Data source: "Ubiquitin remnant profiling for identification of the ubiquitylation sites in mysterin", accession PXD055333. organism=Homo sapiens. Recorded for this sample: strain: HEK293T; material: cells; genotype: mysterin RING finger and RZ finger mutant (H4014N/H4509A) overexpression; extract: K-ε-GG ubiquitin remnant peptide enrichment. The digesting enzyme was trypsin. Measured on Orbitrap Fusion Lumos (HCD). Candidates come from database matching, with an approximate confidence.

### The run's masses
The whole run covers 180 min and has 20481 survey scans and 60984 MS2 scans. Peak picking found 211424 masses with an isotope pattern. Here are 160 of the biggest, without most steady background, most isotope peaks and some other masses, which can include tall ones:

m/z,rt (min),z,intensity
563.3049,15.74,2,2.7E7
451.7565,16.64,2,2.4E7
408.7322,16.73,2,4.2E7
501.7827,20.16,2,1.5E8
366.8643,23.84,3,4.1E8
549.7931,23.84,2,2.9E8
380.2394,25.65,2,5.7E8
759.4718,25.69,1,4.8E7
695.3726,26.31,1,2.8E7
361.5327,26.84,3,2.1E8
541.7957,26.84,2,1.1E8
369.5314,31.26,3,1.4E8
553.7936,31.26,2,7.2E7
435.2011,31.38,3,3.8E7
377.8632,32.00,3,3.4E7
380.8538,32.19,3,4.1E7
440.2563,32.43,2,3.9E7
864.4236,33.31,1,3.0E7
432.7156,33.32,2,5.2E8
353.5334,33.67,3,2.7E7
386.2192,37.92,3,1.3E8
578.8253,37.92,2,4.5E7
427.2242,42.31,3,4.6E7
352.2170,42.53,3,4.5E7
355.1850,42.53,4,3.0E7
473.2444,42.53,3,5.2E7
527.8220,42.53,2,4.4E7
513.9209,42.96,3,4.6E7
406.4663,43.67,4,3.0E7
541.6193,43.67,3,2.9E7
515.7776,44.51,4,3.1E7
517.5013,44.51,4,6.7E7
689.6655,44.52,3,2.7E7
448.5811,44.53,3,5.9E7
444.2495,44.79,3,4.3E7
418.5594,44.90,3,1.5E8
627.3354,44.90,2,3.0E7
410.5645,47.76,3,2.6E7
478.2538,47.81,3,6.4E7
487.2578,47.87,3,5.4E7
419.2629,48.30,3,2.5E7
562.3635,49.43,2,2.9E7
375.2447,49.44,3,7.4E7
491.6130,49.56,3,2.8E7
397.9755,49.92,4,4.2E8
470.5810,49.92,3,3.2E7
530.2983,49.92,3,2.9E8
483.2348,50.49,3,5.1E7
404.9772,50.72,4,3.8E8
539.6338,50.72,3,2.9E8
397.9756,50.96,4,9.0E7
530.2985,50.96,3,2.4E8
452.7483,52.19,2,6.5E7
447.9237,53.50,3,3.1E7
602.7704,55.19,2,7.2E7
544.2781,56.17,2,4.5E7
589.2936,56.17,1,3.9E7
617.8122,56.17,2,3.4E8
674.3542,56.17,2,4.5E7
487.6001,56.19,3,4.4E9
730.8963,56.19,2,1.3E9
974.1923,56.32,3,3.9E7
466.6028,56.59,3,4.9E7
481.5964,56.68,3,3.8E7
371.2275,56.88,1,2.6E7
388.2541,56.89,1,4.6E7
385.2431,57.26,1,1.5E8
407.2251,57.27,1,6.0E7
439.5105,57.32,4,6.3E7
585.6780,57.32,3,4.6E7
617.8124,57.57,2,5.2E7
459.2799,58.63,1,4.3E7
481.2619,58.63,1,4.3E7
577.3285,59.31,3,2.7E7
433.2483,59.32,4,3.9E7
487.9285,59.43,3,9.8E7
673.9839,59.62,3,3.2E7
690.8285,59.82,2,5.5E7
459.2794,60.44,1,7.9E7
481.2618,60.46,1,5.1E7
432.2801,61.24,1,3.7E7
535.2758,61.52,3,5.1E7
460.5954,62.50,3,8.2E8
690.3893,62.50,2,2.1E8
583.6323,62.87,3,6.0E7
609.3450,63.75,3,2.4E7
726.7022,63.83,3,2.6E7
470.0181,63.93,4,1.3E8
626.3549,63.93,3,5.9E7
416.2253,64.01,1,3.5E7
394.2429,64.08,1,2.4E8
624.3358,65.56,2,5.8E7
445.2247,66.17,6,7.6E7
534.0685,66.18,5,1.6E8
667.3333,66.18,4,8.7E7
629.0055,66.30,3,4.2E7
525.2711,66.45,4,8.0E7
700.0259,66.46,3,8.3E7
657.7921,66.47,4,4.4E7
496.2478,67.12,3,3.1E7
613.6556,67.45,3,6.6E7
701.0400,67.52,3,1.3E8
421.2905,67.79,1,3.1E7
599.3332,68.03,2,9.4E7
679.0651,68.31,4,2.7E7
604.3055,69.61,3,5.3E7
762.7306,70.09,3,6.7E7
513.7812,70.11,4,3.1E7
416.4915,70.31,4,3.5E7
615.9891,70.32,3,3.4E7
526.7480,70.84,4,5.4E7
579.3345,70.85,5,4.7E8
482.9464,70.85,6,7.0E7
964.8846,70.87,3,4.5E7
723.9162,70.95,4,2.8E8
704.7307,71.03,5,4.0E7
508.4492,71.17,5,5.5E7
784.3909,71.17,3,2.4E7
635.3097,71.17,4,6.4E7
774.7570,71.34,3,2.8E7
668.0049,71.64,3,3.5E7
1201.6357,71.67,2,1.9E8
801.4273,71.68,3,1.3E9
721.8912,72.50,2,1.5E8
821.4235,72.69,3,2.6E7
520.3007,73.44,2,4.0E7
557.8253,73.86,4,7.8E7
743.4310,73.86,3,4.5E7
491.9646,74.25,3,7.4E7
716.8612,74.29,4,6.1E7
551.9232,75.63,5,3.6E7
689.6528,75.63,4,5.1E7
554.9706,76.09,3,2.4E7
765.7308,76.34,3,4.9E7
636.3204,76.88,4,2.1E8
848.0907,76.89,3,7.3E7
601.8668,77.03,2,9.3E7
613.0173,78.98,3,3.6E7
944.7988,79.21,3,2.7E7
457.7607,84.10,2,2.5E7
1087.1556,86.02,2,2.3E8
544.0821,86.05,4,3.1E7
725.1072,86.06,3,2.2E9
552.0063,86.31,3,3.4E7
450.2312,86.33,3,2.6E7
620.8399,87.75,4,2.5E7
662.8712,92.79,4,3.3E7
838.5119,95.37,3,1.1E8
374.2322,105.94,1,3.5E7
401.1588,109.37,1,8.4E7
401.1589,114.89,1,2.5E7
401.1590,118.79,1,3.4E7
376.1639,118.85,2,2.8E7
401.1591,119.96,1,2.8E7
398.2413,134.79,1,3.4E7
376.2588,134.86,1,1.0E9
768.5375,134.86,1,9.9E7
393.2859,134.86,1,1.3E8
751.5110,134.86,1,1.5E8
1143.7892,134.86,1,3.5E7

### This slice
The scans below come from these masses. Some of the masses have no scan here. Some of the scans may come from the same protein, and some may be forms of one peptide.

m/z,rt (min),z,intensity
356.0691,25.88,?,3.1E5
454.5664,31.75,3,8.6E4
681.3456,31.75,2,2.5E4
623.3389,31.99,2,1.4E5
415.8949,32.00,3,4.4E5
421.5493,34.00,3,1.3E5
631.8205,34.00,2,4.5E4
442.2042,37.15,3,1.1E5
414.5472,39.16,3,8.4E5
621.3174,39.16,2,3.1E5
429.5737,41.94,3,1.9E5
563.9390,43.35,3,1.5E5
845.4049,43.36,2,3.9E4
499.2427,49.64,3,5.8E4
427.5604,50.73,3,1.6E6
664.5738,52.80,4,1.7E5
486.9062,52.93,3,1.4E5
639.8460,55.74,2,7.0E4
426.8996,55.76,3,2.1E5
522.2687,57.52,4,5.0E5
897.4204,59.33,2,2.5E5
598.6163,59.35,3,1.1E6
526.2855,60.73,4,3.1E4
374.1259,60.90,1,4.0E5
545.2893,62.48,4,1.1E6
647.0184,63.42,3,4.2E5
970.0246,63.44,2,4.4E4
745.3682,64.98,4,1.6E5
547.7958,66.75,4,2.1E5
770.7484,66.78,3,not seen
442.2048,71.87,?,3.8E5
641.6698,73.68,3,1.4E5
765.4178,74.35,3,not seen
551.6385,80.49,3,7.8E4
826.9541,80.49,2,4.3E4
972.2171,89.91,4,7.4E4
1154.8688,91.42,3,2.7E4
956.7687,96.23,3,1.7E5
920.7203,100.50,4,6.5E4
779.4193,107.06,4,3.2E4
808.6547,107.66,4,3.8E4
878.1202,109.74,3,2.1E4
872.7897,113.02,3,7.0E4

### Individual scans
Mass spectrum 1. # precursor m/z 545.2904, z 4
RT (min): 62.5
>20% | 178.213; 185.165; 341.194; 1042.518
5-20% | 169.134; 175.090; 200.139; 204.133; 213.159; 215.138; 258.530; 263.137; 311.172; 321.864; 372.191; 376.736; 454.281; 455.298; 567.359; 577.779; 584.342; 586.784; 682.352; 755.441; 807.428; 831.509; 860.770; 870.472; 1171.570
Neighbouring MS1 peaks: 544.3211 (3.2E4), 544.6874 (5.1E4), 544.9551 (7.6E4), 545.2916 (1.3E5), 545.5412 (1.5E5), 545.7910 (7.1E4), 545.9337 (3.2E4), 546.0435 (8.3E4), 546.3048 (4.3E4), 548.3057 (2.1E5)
Matched peaks: 204.13 (y2 +GK), 341.19 (y3 +H), 454.28 (y4 +I), 567.36 (y5 +L), 755.44 (y7 +TS), 870.47 (y8 +D), 1042.52 (y10 +GD), 1171.57 (y11 +E), 213.16 (b2 +VL), 455.30 (b3 +K[+114.0429]), 584.34 (b4 +E), 577.78 (y11-NH3^2), 185.17 (a2), 311.17 (PVN internal), 372.19 (K[+114.0429]E internal)
Assignment: VLK[+114.0429]EPVNLEGDDTSLIHGK
Posterior probability: 99%
Close rivals: none close

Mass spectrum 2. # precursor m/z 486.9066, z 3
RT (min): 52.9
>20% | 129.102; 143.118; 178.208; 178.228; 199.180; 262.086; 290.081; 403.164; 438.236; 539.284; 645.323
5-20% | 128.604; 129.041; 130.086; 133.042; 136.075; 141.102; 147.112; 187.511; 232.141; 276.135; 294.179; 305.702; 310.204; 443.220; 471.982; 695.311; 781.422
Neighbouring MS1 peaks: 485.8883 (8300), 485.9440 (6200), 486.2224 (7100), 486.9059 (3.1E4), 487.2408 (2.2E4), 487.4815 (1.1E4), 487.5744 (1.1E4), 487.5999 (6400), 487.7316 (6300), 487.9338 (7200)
Matched peaks: 147.11 (y1 +K), 294.18 (y2 +F), 438.24 (y4 +GS), 539.28 (y5 +T), 781.42 (y6 +K[+114.0429]), 290.08 (b2 +C[+57.0215]E), 403.16 (b3 +L), 129.10 (y1-H2O), 130.09 (y1-NH3), 133.04 (a1), 262.09 (a2), 276.14 (FQ internal)
Assignment: C[+57.0215]ELFQK[+114.0429]TGSFK
Posterior probability: 99%
Close rivals: none close

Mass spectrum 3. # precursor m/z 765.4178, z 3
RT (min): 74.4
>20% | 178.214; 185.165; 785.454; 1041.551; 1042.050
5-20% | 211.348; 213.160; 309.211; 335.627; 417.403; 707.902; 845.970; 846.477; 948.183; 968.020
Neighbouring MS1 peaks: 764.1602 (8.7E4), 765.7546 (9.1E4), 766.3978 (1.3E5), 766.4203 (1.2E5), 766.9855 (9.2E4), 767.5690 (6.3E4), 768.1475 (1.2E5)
Matched peaks: 785.45 (y7), 707.90 (y12^2), 845.97 (y14^2 +YL), 968.02 (y16^2 +DE), 1041.55 (y17^2 +F), 213.16 (b2 +LV), 185.17 (a2), 846.48 (y14^2+i), 1042.05 (y17^2+i)
Assignment: LVFDEYLKTTGK[+114.0429]PIEASIR
Posterior probability: 50%
Close rivals: LVFDEYLK[+114.0429]TTGKPIEASIR, probability 40%

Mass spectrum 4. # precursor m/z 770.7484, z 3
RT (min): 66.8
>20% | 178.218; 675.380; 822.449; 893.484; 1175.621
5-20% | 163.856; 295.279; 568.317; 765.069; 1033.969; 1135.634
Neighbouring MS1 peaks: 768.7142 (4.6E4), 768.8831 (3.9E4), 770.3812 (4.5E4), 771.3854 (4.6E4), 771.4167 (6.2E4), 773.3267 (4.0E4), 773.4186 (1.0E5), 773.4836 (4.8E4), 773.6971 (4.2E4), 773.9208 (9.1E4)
Matched peaks: 675.38 (y7), 822.45 (y8 +F), 893.48 (y9 +A), 1135.63 (y10 +K[+114.0429]), 568.32 (y10^2), 1175.62 (b12), 765.07 (parent-NH3^3)
Assignment: QVLHGEALAGQAK[+114.0429]AFSAAASLR
Posterior probability: 60%
Close rivals: none close

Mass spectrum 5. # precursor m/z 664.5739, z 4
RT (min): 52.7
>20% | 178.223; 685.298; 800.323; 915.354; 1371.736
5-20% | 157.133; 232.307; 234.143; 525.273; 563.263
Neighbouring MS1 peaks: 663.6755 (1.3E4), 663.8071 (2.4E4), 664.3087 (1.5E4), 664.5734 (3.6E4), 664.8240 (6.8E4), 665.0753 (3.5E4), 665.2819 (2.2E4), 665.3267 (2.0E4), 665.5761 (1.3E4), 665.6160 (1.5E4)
Matched peaks: 234.14 (y2 +SK), 525.27 (y4 +YQ), 685.30 (y5 +C[+57.0215]), 800.32 (y6 +D), 915.35 (y7 +D), 1371.74 (b12), 157.13 (a2)
Assignment: ALK[+114.0429]PSVKVYAAEPSNADDC[+57.0215]YQSK
Posterior probability: 45%
Close rivals: ALKPSVK[+114.0429]VYAAEPSNADDC[+57.0215]YQSK, probability 40%

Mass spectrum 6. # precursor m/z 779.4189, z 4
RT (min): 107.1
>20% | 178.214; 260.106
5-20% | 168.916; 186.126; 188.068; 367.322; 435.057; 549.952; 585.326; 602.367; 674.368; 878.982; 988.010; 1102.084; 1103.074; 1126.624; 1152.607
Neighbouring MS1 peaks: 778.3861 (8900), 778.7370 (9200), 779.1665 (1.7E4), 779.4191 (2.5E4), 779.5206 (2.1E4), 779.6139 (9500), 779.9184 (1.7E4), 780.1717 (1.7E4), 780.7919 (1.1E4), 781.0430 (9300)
Matched peaks: 602.37 (y11^2), 878.98 (y15^2), 1102.08 (y19^2), 1152.61 (y20^2 +T), 260.11 (b3 +GMA)
Assignment: GMAAPIIGVTPMFAVC[+57.0215]FFGFGLGKKLQQK isolated at M+1
Posterior probability: 60%
Close rivals: none close

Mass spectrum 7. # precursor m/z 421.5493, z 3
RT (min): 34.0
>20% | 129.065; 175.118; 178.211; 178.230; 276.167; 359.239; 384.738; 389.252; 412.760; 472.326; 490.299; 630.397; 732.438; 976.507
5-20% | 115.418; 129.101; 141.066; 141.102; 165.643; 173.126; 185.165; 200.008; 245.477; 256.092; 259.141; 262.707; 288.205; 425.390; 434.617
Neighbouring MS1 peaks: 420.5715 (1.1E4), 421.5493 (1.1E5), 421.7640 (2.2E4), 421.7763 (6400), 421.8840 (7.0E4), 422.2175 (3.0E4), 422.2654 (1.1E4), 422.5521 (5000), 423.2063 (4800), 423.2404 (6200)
Matched peaks: 175.12 (y1 +R), 276.17 (y2 +T), 389.25 (y3 +L), 490.30 (y4 +T), 732.44 (y5 +K[+114.0429]), 976.51 (y7 +DE), 129.07 (b2 +GA), 259.14 (y2-NH3)
Assignment: GAGTDEK[+114.0429]TLTR
Posterior probability: 99%
Close rivals: none close

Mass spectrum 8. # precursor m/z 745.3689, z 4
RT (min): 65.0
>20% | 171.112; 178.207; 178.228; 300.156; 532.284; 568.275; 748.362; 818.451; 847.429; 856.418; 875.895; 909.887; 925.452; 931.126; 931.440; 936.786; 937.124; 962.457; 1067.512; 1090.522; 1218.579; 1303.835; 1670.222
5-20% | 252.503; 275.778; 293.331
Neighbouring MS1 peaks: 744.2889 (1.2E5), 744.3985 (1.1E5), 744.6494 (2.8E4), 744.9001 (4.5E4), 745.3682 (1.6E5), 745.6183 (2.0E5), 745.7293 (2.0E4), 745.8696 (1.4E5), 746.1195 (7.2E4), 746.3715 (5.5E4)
Matched peaks: 532.28 (y4), 748.36 (y6 +SE), 847.43 (y7 +V), 962.46 (y8 +D), 1090.52 (y9 +Q), 1218.58 (y10 +Q), 936.79 (y23^3), 171.11 (b2 +AV), 300.16 (b3 +E)
Assignment: AVEILK[+114.0429]DAFKSNDSQQQDVSEFTHK
Posterior probability: 55%
Close rivals: AVEILKDAFK[+114.0429]SNDSQQQDVSEFTHK, probability 35%

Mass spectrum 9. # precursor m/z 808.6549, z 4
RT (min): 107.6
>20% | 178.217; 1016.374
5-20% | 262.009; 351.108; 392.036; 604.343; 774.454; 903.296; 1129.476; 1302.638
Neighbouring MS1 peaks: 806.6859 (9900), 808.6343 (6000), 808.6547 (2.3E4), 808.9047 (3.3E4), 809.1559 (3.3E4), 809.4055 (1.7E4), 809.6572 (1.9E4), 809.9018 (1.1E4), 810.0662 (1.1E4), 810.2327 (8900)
Matched peaks: 604.34 (y5), 774.45 (y7 +GI), 351.11 (b5^2), 903.30 (b7 +MA), 1016.37 (b8 +I), 1129.48 (b9 +L)
Assignment: NHEC[+57.0215]C[+57.0215]MAILLSQIVFIEEQAAGIGK[+114.0429]SAK
Posterior probability: 60%
Close rivals: none close

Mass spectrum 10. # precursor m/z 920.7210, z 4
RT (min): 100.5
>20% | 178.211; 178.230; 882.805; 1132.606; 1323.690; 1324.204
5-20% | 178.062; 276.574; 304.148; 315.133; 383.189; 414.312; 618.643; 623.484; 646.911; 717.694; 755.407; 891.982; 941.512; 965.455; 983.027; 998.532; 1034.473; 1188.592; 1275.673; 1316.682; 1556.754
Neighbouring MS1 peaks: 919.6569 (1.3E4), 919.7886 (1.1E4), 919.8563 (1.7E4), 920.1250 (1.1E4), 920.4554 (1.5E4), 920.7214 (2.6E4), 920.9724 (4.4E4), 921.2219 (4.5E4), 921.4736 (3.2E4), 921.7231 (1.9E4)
Matched peaks: 1556.75 (y11), 891.98 (y13^2 +LL), 941.51 (y14^2 +V), 1132.61 (y18^2), 755.41 (y18^3), 1323.69 (y22^2), 882.81 (y22^3), 1034.47 (b10), 1188.59 (y19-NH3^2)
Assignment: ITFTGEADQAPGVEPGDIVLLLQEK[+114.0429]EHEVFQR
Posterior probability: 60%
Close rivals: none close

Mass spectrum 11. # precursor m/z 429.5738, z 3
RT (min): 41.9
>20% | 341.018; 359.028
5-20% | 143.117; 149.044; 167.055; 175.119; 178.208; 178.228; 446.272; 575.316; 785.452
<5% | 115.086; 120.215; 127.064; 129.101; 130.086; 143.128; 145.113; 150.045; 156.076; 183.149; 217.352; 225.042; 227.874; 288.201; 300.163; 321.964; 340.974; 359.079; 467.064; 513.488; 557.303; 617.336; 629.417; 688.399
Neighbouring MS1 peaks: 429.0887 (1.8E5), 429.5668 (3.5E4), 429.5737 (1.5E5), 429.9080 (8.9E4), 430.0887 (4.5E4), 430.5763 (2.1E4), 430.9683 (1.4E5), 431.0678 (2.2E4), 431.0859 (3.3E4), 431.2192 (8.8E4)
Matched peaks: 175.12 (y1 +R), 288.20 (y2 +I), 446.27 (y4 +AS), 575.32 (y5 +E), 688.40 (y6 +I), 785.45 (y7 +P), 300.16 (b5^2), 557.30 (y5-H2O)
Assignment: TTGK[+114.0429]PIEASIR
Posterior probability: 99%
Close rivals: none close

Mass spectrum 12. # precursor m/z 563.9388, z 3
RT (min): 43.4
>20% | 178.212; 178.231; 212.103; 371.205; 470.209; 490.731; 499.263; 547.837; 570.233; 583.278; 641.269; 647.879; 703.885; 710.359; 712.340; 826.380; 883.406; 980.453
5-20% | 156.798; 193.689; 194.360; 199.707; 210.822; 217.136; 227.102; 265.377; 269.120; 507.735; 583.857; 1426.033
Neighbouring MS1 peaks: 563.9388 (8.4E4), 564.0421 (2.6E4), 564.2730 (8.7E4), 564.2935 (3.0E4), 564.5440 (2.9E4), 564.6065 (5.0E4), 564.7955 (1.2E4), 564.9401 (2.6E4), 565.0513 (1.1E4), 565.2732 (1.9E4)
Matched peaks: 470.21 (y3 +C[+57.0215]YK), 712.34 (y5 +EL), 826.38 (y6 +N), 883.41 (y7 +G), 980.45 (y8 +P), 490.73 (y8^2), 371.21 (b2 +K[+114.0429]Q), 499.26 (b3 +Q), 710.36 (b5 +PN), 212.10 (PN internal)
Assignment: K[+114.0429]QQPNPGNELC[+57.0215]YK
Posterior probability: 99%
Close rivals: none close

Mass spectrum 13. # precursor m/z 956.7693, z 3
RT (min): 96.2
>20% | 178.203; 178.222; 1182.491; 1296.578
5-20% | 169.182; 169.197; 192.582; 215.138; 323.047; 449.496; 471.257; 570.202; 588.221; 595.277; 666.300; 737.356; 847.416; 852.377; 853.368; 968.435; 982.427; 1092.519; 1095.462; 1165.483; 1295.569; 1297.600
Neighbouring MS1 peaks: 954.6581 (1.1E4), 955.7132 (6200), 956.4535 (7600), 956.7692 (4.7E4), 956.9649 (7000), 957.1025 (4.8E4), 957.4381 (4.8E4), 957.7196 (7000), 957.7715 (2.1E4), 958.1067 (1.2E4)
Matched peaks: 595.28 (y5), 666.30 (y6 +A), 737.36 (y7 +A), 852.38 (y8 +D), 1095.46 (y10 +NE), 1182.49 (y11 +S), 1295.57 (y12 +L), 588.22 (b5), 1165.48 (y11-NH3), 570.20 (b5-H2O), 215.14 (a2), 471.26 (K[+114.0429]DL internal), 1296.58 (y12+i)
Assignment: ELDDDVTESVK[+114.0429]DLLSNEDAADDAFK
Posterior probability: 90%
Close rivals: none close

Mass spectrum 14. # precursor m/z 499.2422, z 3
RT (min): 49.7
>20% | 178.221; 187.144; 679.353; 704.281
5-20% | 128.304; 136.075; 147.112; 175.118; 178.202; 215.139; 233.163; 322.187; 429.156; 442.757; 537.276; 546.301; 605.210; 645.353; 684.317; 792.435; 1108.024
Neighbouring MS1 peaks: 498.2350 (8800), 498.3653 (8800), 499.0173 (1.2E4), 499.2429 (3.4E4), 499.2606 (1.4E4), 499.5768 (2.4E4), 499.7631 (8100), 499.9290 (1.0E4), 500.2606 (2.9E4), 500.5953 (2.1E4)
Matched peaks: 175.12 (y1 +R), 322.19 (y2 +F), 679.35 (y4 +DK[+114.0429]), 792.44 (y5 +I), 605.21 (b5), 704.28 (b6 +V), 136.08 (Y immonium)
Assignment: SC[+57.0215]HYGVIDK[+114.0429]FR
Posterior probability: 99%
Close rivals: none close

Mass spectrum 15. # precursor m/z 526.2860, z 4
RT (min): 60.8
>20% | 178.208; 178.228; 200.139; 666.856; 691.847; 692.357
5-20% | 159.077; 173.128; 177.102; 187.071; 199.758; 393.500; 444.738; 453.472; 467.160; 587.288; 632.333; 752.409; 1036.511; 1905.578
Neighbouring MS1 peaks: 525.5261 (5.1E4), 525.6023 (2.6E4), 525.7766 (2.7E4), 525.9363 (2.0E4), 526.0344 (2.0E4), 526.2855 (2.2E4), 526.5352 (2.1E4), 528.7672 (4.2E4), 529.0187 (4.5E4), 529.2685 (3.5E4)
Matched peaks: nothing assigned
Assignment: not identified

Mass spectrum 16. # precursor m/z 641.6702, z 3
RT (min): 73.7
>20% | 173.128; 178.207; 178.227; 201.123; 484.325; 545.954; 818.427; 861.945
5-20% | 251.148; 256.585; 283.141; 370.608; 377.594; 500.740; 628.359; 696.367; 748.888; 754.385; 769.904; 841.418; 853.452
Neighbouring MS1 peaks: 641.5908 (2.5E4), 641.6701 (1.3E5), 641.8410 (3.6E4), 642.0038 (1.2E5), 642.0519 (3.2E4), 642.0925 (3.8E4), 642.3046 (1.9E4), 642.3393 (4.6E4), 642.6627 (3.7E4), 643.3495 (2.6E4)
Matched peaks: nothing assigned
Assignment: not identified

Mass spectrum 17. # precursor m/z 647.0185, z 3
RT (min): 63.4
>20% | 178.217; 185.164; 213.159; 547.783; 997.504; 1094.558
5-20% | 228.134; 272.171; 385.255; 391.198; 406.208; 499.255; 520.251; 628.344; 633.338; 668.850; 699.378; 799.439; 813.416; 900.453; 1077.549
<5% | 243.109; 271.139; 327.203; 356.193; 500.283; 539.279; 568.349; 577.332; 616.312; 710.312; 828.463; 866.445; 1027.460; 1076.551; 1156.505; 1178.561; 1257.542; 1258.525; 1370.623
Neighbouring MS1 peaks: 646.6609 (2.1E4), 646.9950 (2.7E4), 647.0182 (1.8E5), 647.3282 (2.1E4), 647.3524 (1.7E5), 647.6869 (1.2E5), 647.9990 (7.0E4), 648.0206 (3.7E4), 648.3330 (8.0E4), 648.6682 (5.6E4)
Matched peaks: 272.17 (y2 +PR), 385.26 (y3 +L), 500.28 (y4 +D), 628.34 (y5 +Q), 699.38 (y6 +A), 813.42 (y7 +N), 900.45 (y8 +S), 997.50 (y9 +P), 499.26 (y9^2), 1094.56 (y10 +P), 547.78 (y10^2), 668.85 (y11^2 +K[+114.0429]), 213.16 (b2 +LV), 1076.55 (y10-H2O), 828.46 (b6-NH3), 185.16 (a2), 228.13 (LN internal), 327.20 (VLN internal), 391.20 (LNY internal), 406.21 (YK[+114.0429] internal), 520.25 (NYK[+114.0429] internal), 633.34 (LNYK[+114.0429] internal)
Assignment: LVLNYK[+114.0429]PPSNAQDLPR
Posterior probability: 99%
Close rivals: none close

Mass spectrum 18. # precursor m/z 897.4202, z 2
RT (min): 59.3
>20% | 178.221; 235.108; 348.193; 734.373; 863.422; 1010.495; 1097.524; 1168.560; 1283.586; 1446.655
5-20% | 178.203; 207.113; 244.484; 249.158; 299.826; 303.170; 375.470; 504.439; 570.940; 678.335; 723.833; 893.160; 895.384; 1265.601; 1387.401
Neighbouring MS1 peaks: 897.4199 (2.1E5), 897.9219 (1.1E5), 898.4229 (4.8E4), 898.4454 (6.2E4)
Matched peaks: 734.37 (y5), 863.42 (y6 +E), 1010.50 (y7 +F), 1097.52 (y8 +S), 1168.56 (y9 +A), 1283.59 (y10 +D), 1446.66 (y11 +Y), 723.83 (y11^2), 235.11 (b2 +YA), 348.19 (b3 +L), 207.11 (a2)
Assignment: YALYDASFETK[+114.0429]ESR
Posterior probability: 99%
Close rivals: none close

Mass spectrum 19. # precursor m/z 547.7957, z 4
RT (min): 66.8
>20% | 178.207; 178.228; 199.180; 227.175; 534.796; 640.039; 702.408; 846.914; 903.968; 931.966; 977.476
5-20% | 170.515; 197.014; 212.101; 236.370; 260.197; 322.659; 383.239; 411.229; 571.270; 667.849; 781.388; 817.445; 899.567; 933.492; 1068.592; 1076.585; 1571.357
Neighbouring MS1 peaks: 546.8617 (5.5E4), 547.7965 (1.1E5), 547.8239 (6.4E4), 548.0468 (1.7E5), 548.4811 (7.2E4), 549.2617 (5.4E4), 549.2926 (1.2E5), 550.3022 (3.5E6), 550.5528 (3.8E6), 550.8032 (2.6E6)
Matched peaks: 260.20 (y2 +IK), 702.41 (y5 +AK[+114.0429]E), 817.45 (y6 +D), 977.48 (y7 +C[+57.0215]), 781.39 (y12^2), 846.91 (y13^2 +M), 931.97 (y15^2 +GL), 227.18 (b2 +LI), 383.24 (b7-H2O^2), 199.18 (a2)
Assignment: LIVGLMRPPAYC[+57.0215]DAK[+114.0429]EIK
Posterior probability: 90%
Close rivals: none close

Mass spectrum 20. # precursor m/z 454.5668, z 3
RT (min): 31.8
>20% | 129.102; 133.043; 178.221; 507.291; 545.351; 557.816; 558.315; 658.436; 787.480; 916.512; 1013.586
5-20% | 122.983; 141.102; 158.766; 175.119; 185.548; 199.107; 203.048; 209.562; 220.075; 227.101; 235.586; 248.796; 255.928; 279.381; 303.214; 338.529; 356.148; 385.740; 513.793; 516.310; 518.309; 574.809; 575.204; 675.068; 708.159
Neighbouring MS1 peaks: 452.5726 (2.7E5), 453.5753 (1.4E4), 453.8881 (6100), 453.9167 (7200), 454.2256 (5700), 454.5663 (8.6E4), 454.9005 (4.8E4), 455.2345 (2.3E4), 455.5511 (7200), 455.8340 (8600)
Matched peaks: 175.12 (y1 +R), 303.21 (y2 +K), 545.35 (y3 +K[+114.0429]), 658.44 (y4 +I), 787.48 (y5 +E), 916.51 (y6 +E), 1013.59 (y7 +P), 507.29 (y7^2), 338.53 (y7^3), 557.82 (y8^2 +T), 133.04 (a1), 220.08 (a2), 199.11 (TP internal), 227.10 (PE internal), 356.15 (PEE internal), 558.32 (y8^2+i)
Assignment: C[+57.0215]STPEEIK[+114.0429]KR
Posterior probability: 95%
Close rivals: none close

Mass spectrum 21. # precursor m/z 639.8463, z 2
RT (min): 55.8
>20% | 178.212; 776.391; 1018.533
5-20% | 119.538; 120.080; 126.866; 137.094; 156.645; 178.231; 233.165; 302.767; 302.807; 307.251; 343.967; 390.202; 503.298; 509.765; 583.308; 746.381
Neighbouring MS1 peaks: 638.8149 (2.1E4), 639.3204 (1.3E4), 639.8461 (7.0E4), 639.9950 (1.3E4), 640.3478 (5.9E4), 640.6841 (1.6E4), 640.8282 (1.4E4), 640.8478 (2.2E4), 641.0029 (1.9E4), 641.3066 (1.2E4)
Matched peaks: 390.20 (y3 +NEK), 776.39 (y6 +SWI), 1018.53 (y7 +K[+114.0429]), 509.77 (y7^2), 583.31 (y8^2 +F), 503.30 (b3 +LFK[+114.0429]), 233.17 (a2), 120.08 (F immonium)
Assignment: LFK[+114.0429]SWINEK
Posterior probability: 99%
Close rivals: none close

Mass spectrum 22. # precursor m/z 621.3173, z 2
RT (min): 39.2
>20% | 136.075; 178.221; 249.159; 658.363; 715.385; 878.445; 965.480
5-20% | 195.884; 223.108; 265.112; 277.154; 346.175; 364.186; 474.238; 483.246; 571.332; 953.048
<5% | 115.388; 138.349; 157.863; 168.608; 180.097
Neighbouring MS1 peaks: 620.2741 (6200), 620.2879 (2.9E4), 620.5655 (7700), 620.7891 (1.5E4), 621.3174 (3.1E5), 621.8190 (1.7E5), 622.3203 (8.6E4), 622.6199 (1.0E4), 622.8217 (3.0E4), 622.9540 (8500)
Matched peaks: 571.33 (y4), 658.36 (y5 +S), 715.39 (y6 +G), 878.45 (y7 +Y), 965.48 (y8 +S), 483.25 (y8^2), 277.15 (b2 +YL), 364.19 (b3 +S), 474.24 (y8-H2O^2), 346.18 (b3-H2O), 249.16 (a2), 136.08 (Y immonium)
Assignment: YLSYGSGPK[+114.0429]R
Posterior probability: 99%
Close rivals: none close

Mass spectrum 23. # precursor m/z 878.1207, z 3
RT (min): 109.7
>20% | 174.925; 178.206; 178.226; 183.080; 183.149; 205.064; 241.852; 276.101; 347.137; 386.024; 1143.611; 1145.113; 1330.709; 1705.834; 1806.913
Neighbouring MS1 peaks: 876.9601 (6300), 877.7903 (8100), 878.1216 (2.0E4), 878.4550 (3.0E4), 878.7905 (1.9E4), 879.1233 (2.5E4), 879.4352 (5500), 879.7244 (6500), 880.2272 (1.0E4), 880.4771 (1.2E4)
Matched peaks: 1330.71 (y12), 1705.83 (y15 +PMF), 1806.91 (y16 +T), 1143.61 (y21^2), 205.06 (b2 +GM[+15.9949]), 276.10 (b3 +A), 347.14 (b4 +A)
Assignment: GM[+15.9949]AAPIIGVTPMFAVC[+57.0215]FFGFGLGKK
Posterior probability: 90%
Close rivals: none close

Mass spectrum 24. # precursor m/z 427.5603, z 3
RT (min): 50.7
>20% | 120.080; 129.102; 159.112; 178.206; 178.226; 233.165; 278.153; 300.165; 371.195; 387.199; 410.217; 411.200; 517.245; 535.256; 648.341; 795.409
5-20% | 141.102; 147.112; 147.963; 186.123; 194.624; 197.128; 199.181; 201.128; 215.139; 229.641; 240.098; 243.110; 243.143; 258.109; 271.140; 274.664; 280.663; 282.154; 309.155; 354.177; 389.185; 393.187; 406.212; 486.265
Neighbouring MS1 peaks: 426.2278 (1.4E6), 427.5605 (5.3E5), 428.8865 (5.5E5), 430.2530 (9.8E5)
Matched peaks: 147.11 (y1 +K), 278.15 (y2 +M), 406.21 (y3 +Q), 535.26 (y4 +E), 648.34 (y5 +L), 795.41 (y6 +F), 300.17 (b2 +GK[+114.0429]), 387.20 (b3 +S), 486.27 (b4 +V), 129.10 (y1-H2O), 389.19 (y3-NH3), 517.25 (y4-H2O), 282.15 (b2-H2O), 240.10 (EQ-H2O internal), 258.11 (EQ internal), 371.20 (LEQ internal), 120.08 (F immonium)
Assignment: GK[+114.0429]SVFLEQMK
Posterior probability: 99%
Close rivals: none close

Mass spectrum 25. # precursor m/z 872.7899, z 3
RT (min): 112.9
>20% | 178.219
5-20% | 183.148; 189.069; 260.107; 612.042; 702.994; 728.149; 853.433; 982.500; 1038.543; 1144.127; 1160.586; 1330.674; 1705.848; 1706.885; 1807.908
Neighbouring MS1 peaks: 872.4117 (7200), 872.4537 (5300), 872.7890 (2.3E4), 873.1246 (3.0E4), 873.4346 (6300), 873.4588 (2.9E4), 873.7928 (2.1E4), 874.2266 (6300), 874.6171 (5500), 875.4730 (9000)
Against scan 23, the neutral mass is about 15.99 Da lighter. The peaks in common include scan 23's y15. Shifted by that mass: that scan's b2 to 189.07, b3 to 260.11.
Matched peaks: 1160.59 (y10), 1330.67 (y12 +AV), 1705.85 (y15 +PMF), 853.43 (y15^2), 1038.54 (y19^2), 189.07 (b2 +GM), 260.11 (b3 +A)
Assignment: GMAAPIIGVTPMFAVC[+57.0215]FFGFGLGKK
Posterior probability: 90%
Close rivals: none close

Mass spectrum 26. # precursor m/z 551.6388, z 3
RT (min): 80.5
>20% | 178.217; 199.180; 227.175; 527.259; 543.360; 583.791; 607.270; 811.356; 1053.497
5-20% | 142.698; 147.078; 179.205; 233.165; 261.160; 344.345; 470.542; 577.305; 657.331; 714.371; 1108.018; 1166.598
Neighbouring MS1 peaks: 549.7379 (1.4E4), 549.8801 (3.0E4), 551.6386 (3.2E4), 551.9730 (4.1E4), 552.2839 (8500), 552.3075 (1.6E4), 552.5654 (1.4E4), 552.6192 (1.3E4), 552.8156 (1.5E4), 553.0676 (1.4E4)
Matched peaks: 607.27 (y5), 811.36 (y7 +GF), 1053.50 (y8 +K[+114.0429]), 527.26 (y8^2), 1166.60 (y9 +L), 583.79 (y9^2), 657.33 (y10^2 +F), 227.18 (b2 +LL), 199.18 (a2), 233.17 (LF-CO internal), 261.16 (LF internal)
Assignment: LLLFLK[+114.0429]GFSESER
Posterior probability: 99%
Close rivals: none close

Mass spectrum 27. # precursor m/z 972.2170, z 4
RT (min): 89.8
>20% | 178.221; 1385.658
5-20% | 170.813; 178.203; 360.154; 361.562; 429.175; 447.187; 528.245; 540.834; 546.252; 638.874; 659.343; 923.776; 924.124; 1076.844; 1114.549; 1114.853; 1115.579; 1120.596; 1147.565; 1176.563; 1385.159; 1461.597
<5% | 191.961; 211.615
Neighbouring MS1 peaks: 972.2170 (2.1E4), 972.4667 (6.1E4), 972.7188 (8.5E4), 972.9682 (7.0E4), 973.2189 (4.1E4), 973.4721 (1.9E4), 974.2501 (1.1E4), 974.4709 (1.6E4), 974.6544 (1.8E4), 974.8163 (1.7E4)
Matched peaks: nothing assigned
Assignment: unknown

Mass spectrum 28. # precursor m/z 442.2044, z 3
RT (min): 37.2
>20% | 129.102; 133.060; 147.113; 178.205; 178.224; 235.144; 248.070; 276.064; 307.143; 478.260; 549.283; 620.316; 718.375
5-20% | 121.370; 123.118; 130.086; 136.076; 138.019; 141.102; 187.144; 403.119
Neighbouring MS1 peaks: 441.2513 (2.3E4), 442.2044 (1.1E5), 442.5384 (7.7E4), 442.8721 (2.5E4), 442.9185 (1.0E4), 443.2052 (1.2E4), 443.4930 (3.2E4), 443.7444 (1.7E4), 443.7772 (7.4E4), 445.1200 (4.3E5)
Matched peaks: 147.11 (y1 +K), 307.14 (y2 +C[+57.0215]), 549.28 (y3 +K[+114.0429]), 129.10 (y1-H2O), 130.09 (y1-NH3)
Assignment: KGC[+57.0215]ESVDK[+114.0429]C[+57.0215]K
Posterior probability: 70%
Close rivals: none close

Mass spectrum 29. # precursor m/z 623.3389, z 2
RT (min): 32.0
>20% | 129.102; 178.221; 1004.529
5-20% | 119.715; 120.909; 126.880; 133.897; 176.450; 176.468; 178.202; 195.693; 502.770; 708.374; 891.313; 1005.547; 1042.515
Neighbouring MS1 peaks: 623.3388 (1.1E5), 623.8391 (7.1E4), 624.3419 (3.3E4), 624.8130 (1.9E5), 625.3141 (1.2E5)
Matched peaks: 708.37 (y5), 1004.53 (y8 +PAQ), 502.77 (y8^2)
Assignment: [+42.0106]-AKPAQGAK[+114.0429]YR
Posterior probability: 60%
Close rivals: none close

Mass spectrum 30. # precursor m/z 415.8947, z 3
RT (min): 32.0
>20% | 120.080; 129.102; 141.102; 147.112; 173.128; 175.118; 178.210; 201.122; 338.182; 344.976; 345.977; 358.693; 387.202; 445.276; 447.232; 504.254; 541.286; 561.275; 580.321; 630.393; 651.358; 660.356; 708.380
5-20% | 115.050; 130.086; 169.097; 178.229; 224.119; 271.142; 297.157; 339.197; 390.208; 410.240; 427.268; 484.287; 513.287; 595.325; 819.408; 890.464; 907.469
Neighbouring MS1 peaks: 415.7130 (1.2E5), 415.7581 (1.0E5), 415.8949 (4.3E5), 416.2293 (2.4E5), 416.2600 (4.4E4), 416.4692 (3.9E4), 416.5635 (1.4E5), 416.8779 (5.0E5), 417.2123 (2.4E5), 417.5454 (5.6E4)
Matched peaks: 175.12 (y1 +R), 338.18 (y2 +Y), 580.32 (y3 +K[+114.0429]), 651.36 (y4 +A), 708.38 (y5 +G), 907.47 (y7 +AQ), 410.24 (b4), 595.33 (b6 +QG), 819.41 (y6-NH3), 297.16 (PAQ internal)
Assignment: [+42.0106]-AKPAQGAK[+114.0429]YR
Posterior probability: 99%
Close rivals: none close

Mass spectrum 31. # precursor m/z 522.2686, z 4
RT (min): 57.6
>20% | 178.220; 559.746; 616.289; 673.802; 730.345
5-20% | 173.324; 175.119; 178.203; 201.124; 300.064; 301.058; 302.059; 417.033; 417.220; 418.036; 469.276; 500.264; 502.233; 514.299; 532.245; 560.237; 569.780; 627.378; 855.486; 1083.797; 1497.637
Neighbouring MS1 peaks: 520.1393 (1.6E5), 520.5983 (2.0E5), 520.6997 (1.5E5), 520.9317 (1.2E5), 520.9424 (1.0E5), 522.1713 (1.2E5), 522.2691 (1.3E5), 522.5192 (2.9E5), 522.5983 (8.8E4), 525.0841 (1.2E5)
Matched peaks: 175.12 (y1 +R), 417.22 (y3 +QN), 532.25 (y4 +D), 502.23 (y8^2), 559.75 (y9^2 +D), 616.29 (y10^2 +I), 673.80 (y11^2 +D), 730.35 (y12^2 +L), 627.38 (b5), 855.49 (b7 +LD), 201.12 (SL internal), 514.30 (K[+114.0429]SLA internal)
Assignment: LK[+114.0429]SLALDIDRDAEDQNR
Posterior probability: 98%
Close rivals: none close

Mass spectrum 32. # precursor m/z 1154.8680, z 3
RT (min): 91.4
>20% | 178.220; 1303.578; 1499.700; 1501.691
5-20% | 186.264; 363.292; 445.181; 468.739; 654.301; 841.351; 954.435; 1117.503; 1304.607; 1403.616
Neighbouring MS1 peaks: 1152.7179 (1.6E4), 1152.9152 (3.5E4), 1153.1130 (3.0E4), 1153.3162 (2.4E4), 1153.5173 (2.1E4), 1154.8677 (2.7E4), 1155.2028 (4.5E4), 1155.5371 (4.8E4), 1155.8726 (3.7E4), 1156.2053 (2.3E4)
Matched peaks: 841.35 (y7), 954.44 (y8 +I), 1117.50 (y9 +Y), 1303.58 (y10 +W), 1499.70 (y12 +PV)
Assignment: FNQTYQLAHGTAEEK[+114.0429]MPVWYIMDEFGSR
Posterior probability: 60%
Close rivals: none close

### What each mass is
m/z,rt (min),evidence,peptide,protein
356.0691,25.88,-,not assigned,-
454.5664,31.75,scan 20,C[+57.0215]STPEEIK[+114.0429]KR,DSTN
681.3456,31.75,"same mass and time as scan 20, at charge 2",C[+57.0215]STPEEIK[+114.0429]KR,DSTN
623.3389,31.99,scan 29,[+42.0106]-AKPAQGAK[+114.0429]YR (uncertain),"ANXA6, if the peptide is right"
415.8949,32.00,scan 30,[+42.0106]-AKPAQGAK[+114.0429]YR,ANXA6
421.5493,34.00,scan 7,GAGTDEK[+114.0429]TLTR,ANXA6
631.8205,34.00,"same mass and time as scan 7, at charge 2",GAGTDEK[+114.0429]TLTR,ANXA6
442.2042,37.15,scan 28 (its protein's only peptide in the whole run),KGC[+57.0215]ESVDK[+114.0429]C[+57.0215]K (uncertain),"ZNF66, if the peptide is right (rests on one peptide)"
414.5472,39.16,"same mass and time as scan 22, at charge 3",YLSYGSGPK[+114.0429]R,USP25
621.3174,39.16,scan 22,YLSYGSGPK[+114.0429]R,USP25
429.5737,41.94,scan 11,TTGK[+114.0429]PIEASIR,ANXA6
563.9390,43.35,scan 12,K[+114.0429]QQPNPGNELC[+57.0215]YK,TTLL12
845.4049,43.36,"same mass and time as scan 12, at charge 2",K[+114.0429]QQPNPGNELC[+57.0215]YK,TTLL12
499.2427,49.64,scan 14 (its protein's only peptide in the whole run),SC[+57.0215]HYGVIDK[+114.0429]FR,MOSPD1 (rests on one peptide)
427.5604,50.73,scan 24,GK[+114.0429]SVFLEQMK,BZW1
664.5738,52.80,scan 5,ALK[+114.0429]PSVKVYAAEPSNADDC[+57.0215]YQSK (site uncertain),SRR
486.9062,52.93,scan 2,C[+57.0215]ELFQK[+114.0429]TGSFK,SRR
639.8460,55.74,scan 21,LFK[+114.0429]SWINEK,BZW1
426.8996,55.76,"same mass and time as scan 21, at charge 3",LFK[+114.0429]SWINEK,BZW1
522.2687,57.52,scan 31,LK[+114.0429]SLALDIDRDAEDQNR,BET1L
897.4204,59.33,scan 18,YALYDASFETK[+114.0429]ESR,DSTN
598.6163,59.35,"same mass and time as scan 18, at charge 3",YALYDASFETK[+114.0429]ESR,DSTN
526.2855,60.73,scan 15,not assigned,-
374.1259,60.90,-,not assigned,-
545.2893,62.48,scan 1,VLK[+114.0429]EPVNLEGDDTSLIHGK,SLC6A15
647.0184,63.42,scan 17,LVLNYK[+114.0429]PPSNAQDLPR,USP25
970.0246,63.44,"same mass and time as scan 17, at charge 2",LVLNYK[+114.0429]PPSNAQDLPR,USP25
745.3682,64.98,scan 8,AVEILK[+114.0429]DAFKSNDSQQQDVSEFTHK (site uncertain),USP25
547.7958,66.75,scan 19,LIVGLMRPPAYC[+57.0215]DAK[+114.0429]EIK,ANXA6
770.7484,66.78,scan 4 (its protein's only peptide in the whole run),QVLHGEALAGQAK[+114.0429]AFSAAASLR (uncertain),"MOCS3, if the peptide is right (rests on one peptide)"
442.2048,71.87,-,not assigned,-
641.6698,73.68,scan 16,not assigned,-
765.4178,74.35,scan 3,LVFDEYLKTTGK[+114.0429]PIEASIR (site uncertain),ANXA6
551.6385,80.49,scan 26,LLLFLK[+114.0429]GFSESER,BZW1
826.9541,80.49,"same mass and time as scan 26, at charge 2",LLLFLK[+114.0429]GFSESER,BZW1
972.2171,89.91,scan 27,not assigned,-
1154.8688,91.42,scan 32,FNQTYQLAHGTAEEK[+114.0429]MPVWYIMDEFGSR (uncertain),"TTLL12, if the peptide is right"
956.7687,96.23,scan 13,ELDDDVTESVK[+114.0429]DLLSNEDAADDAFK,SLC6A15
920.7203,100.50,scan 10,ITFTGEADQAPGVEPGDIVLLLQEK[+114.0429]EHEVFQR (uncertain),"DNAJA2, if the peptide is right"
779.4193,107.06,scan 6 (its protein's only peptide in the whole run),GMAAPIIGVTPMFAVC[+57.0215]FFGFGLGKKLQQK isolated at M+1 (uncertain),"SLC25A20, if the peptide is right (rests on one peptide)"
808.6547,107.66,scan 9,NHEC[+57.0215]C[+57.0215]MAILLSQIVFIEEQAAGIGK[+114.0429]SAK (uncertain),"VPS36, if the peptide is right"
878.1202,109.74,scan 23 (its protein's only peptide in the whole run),GM[+15.9949]AAPIIGVTPMFAVC[+57.0215]FFGFGLGKK,SLC25A20 (rests on one peptide)
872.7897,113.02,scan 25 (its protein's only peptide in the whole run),GMAAPIIGVTPMFAVC[+57.0215]FFGFGLGKK,SLC25A20 (rests on one peptide)

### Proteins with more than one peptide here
- Scans 1 and 13: 2 peptides of Sodium-dependent neutral amino acid transporter B(0)AT2 (SLC6A15, Q9H2J7). These scans cover residues 11-35 and 662-680 of its 730 residues.
- Scans 2 and 5: 2 peptides of Serine racemase (SRR, Q9GZT4). These scans cover residues 46-56 and 199-221 of its 340 residues.
- Scans 3, 7, 11, 19 and 30: 5 peptides of Annexin A6 (ANXA6, P08133). These scans cover residues 2-11, 85-102, 213-231 and 614-624 of its 673 residues. Scan 29 may belong here too.
- Scans 8, 17 and 22: 3 peptides of Ubiquitin carboxyl-terminal hydrolase 25 (USP25, Q9UHP3). These scans cover residues 196-211, 245-269 and 436-445 of its 1055 residues.
- Scans 18 and 20: 2 peptides of Destrin (DSTN, P60981). These scans cover residues 23-32 and 82-95 of its 165 residues.
- Scans 21, 24 and 26: 3 peptides of eIF5-mimic protein 2 (BZW1, Q7L1Q6). These scans cover residues 135-147, 189-197 and 389-398 of its 419 residues.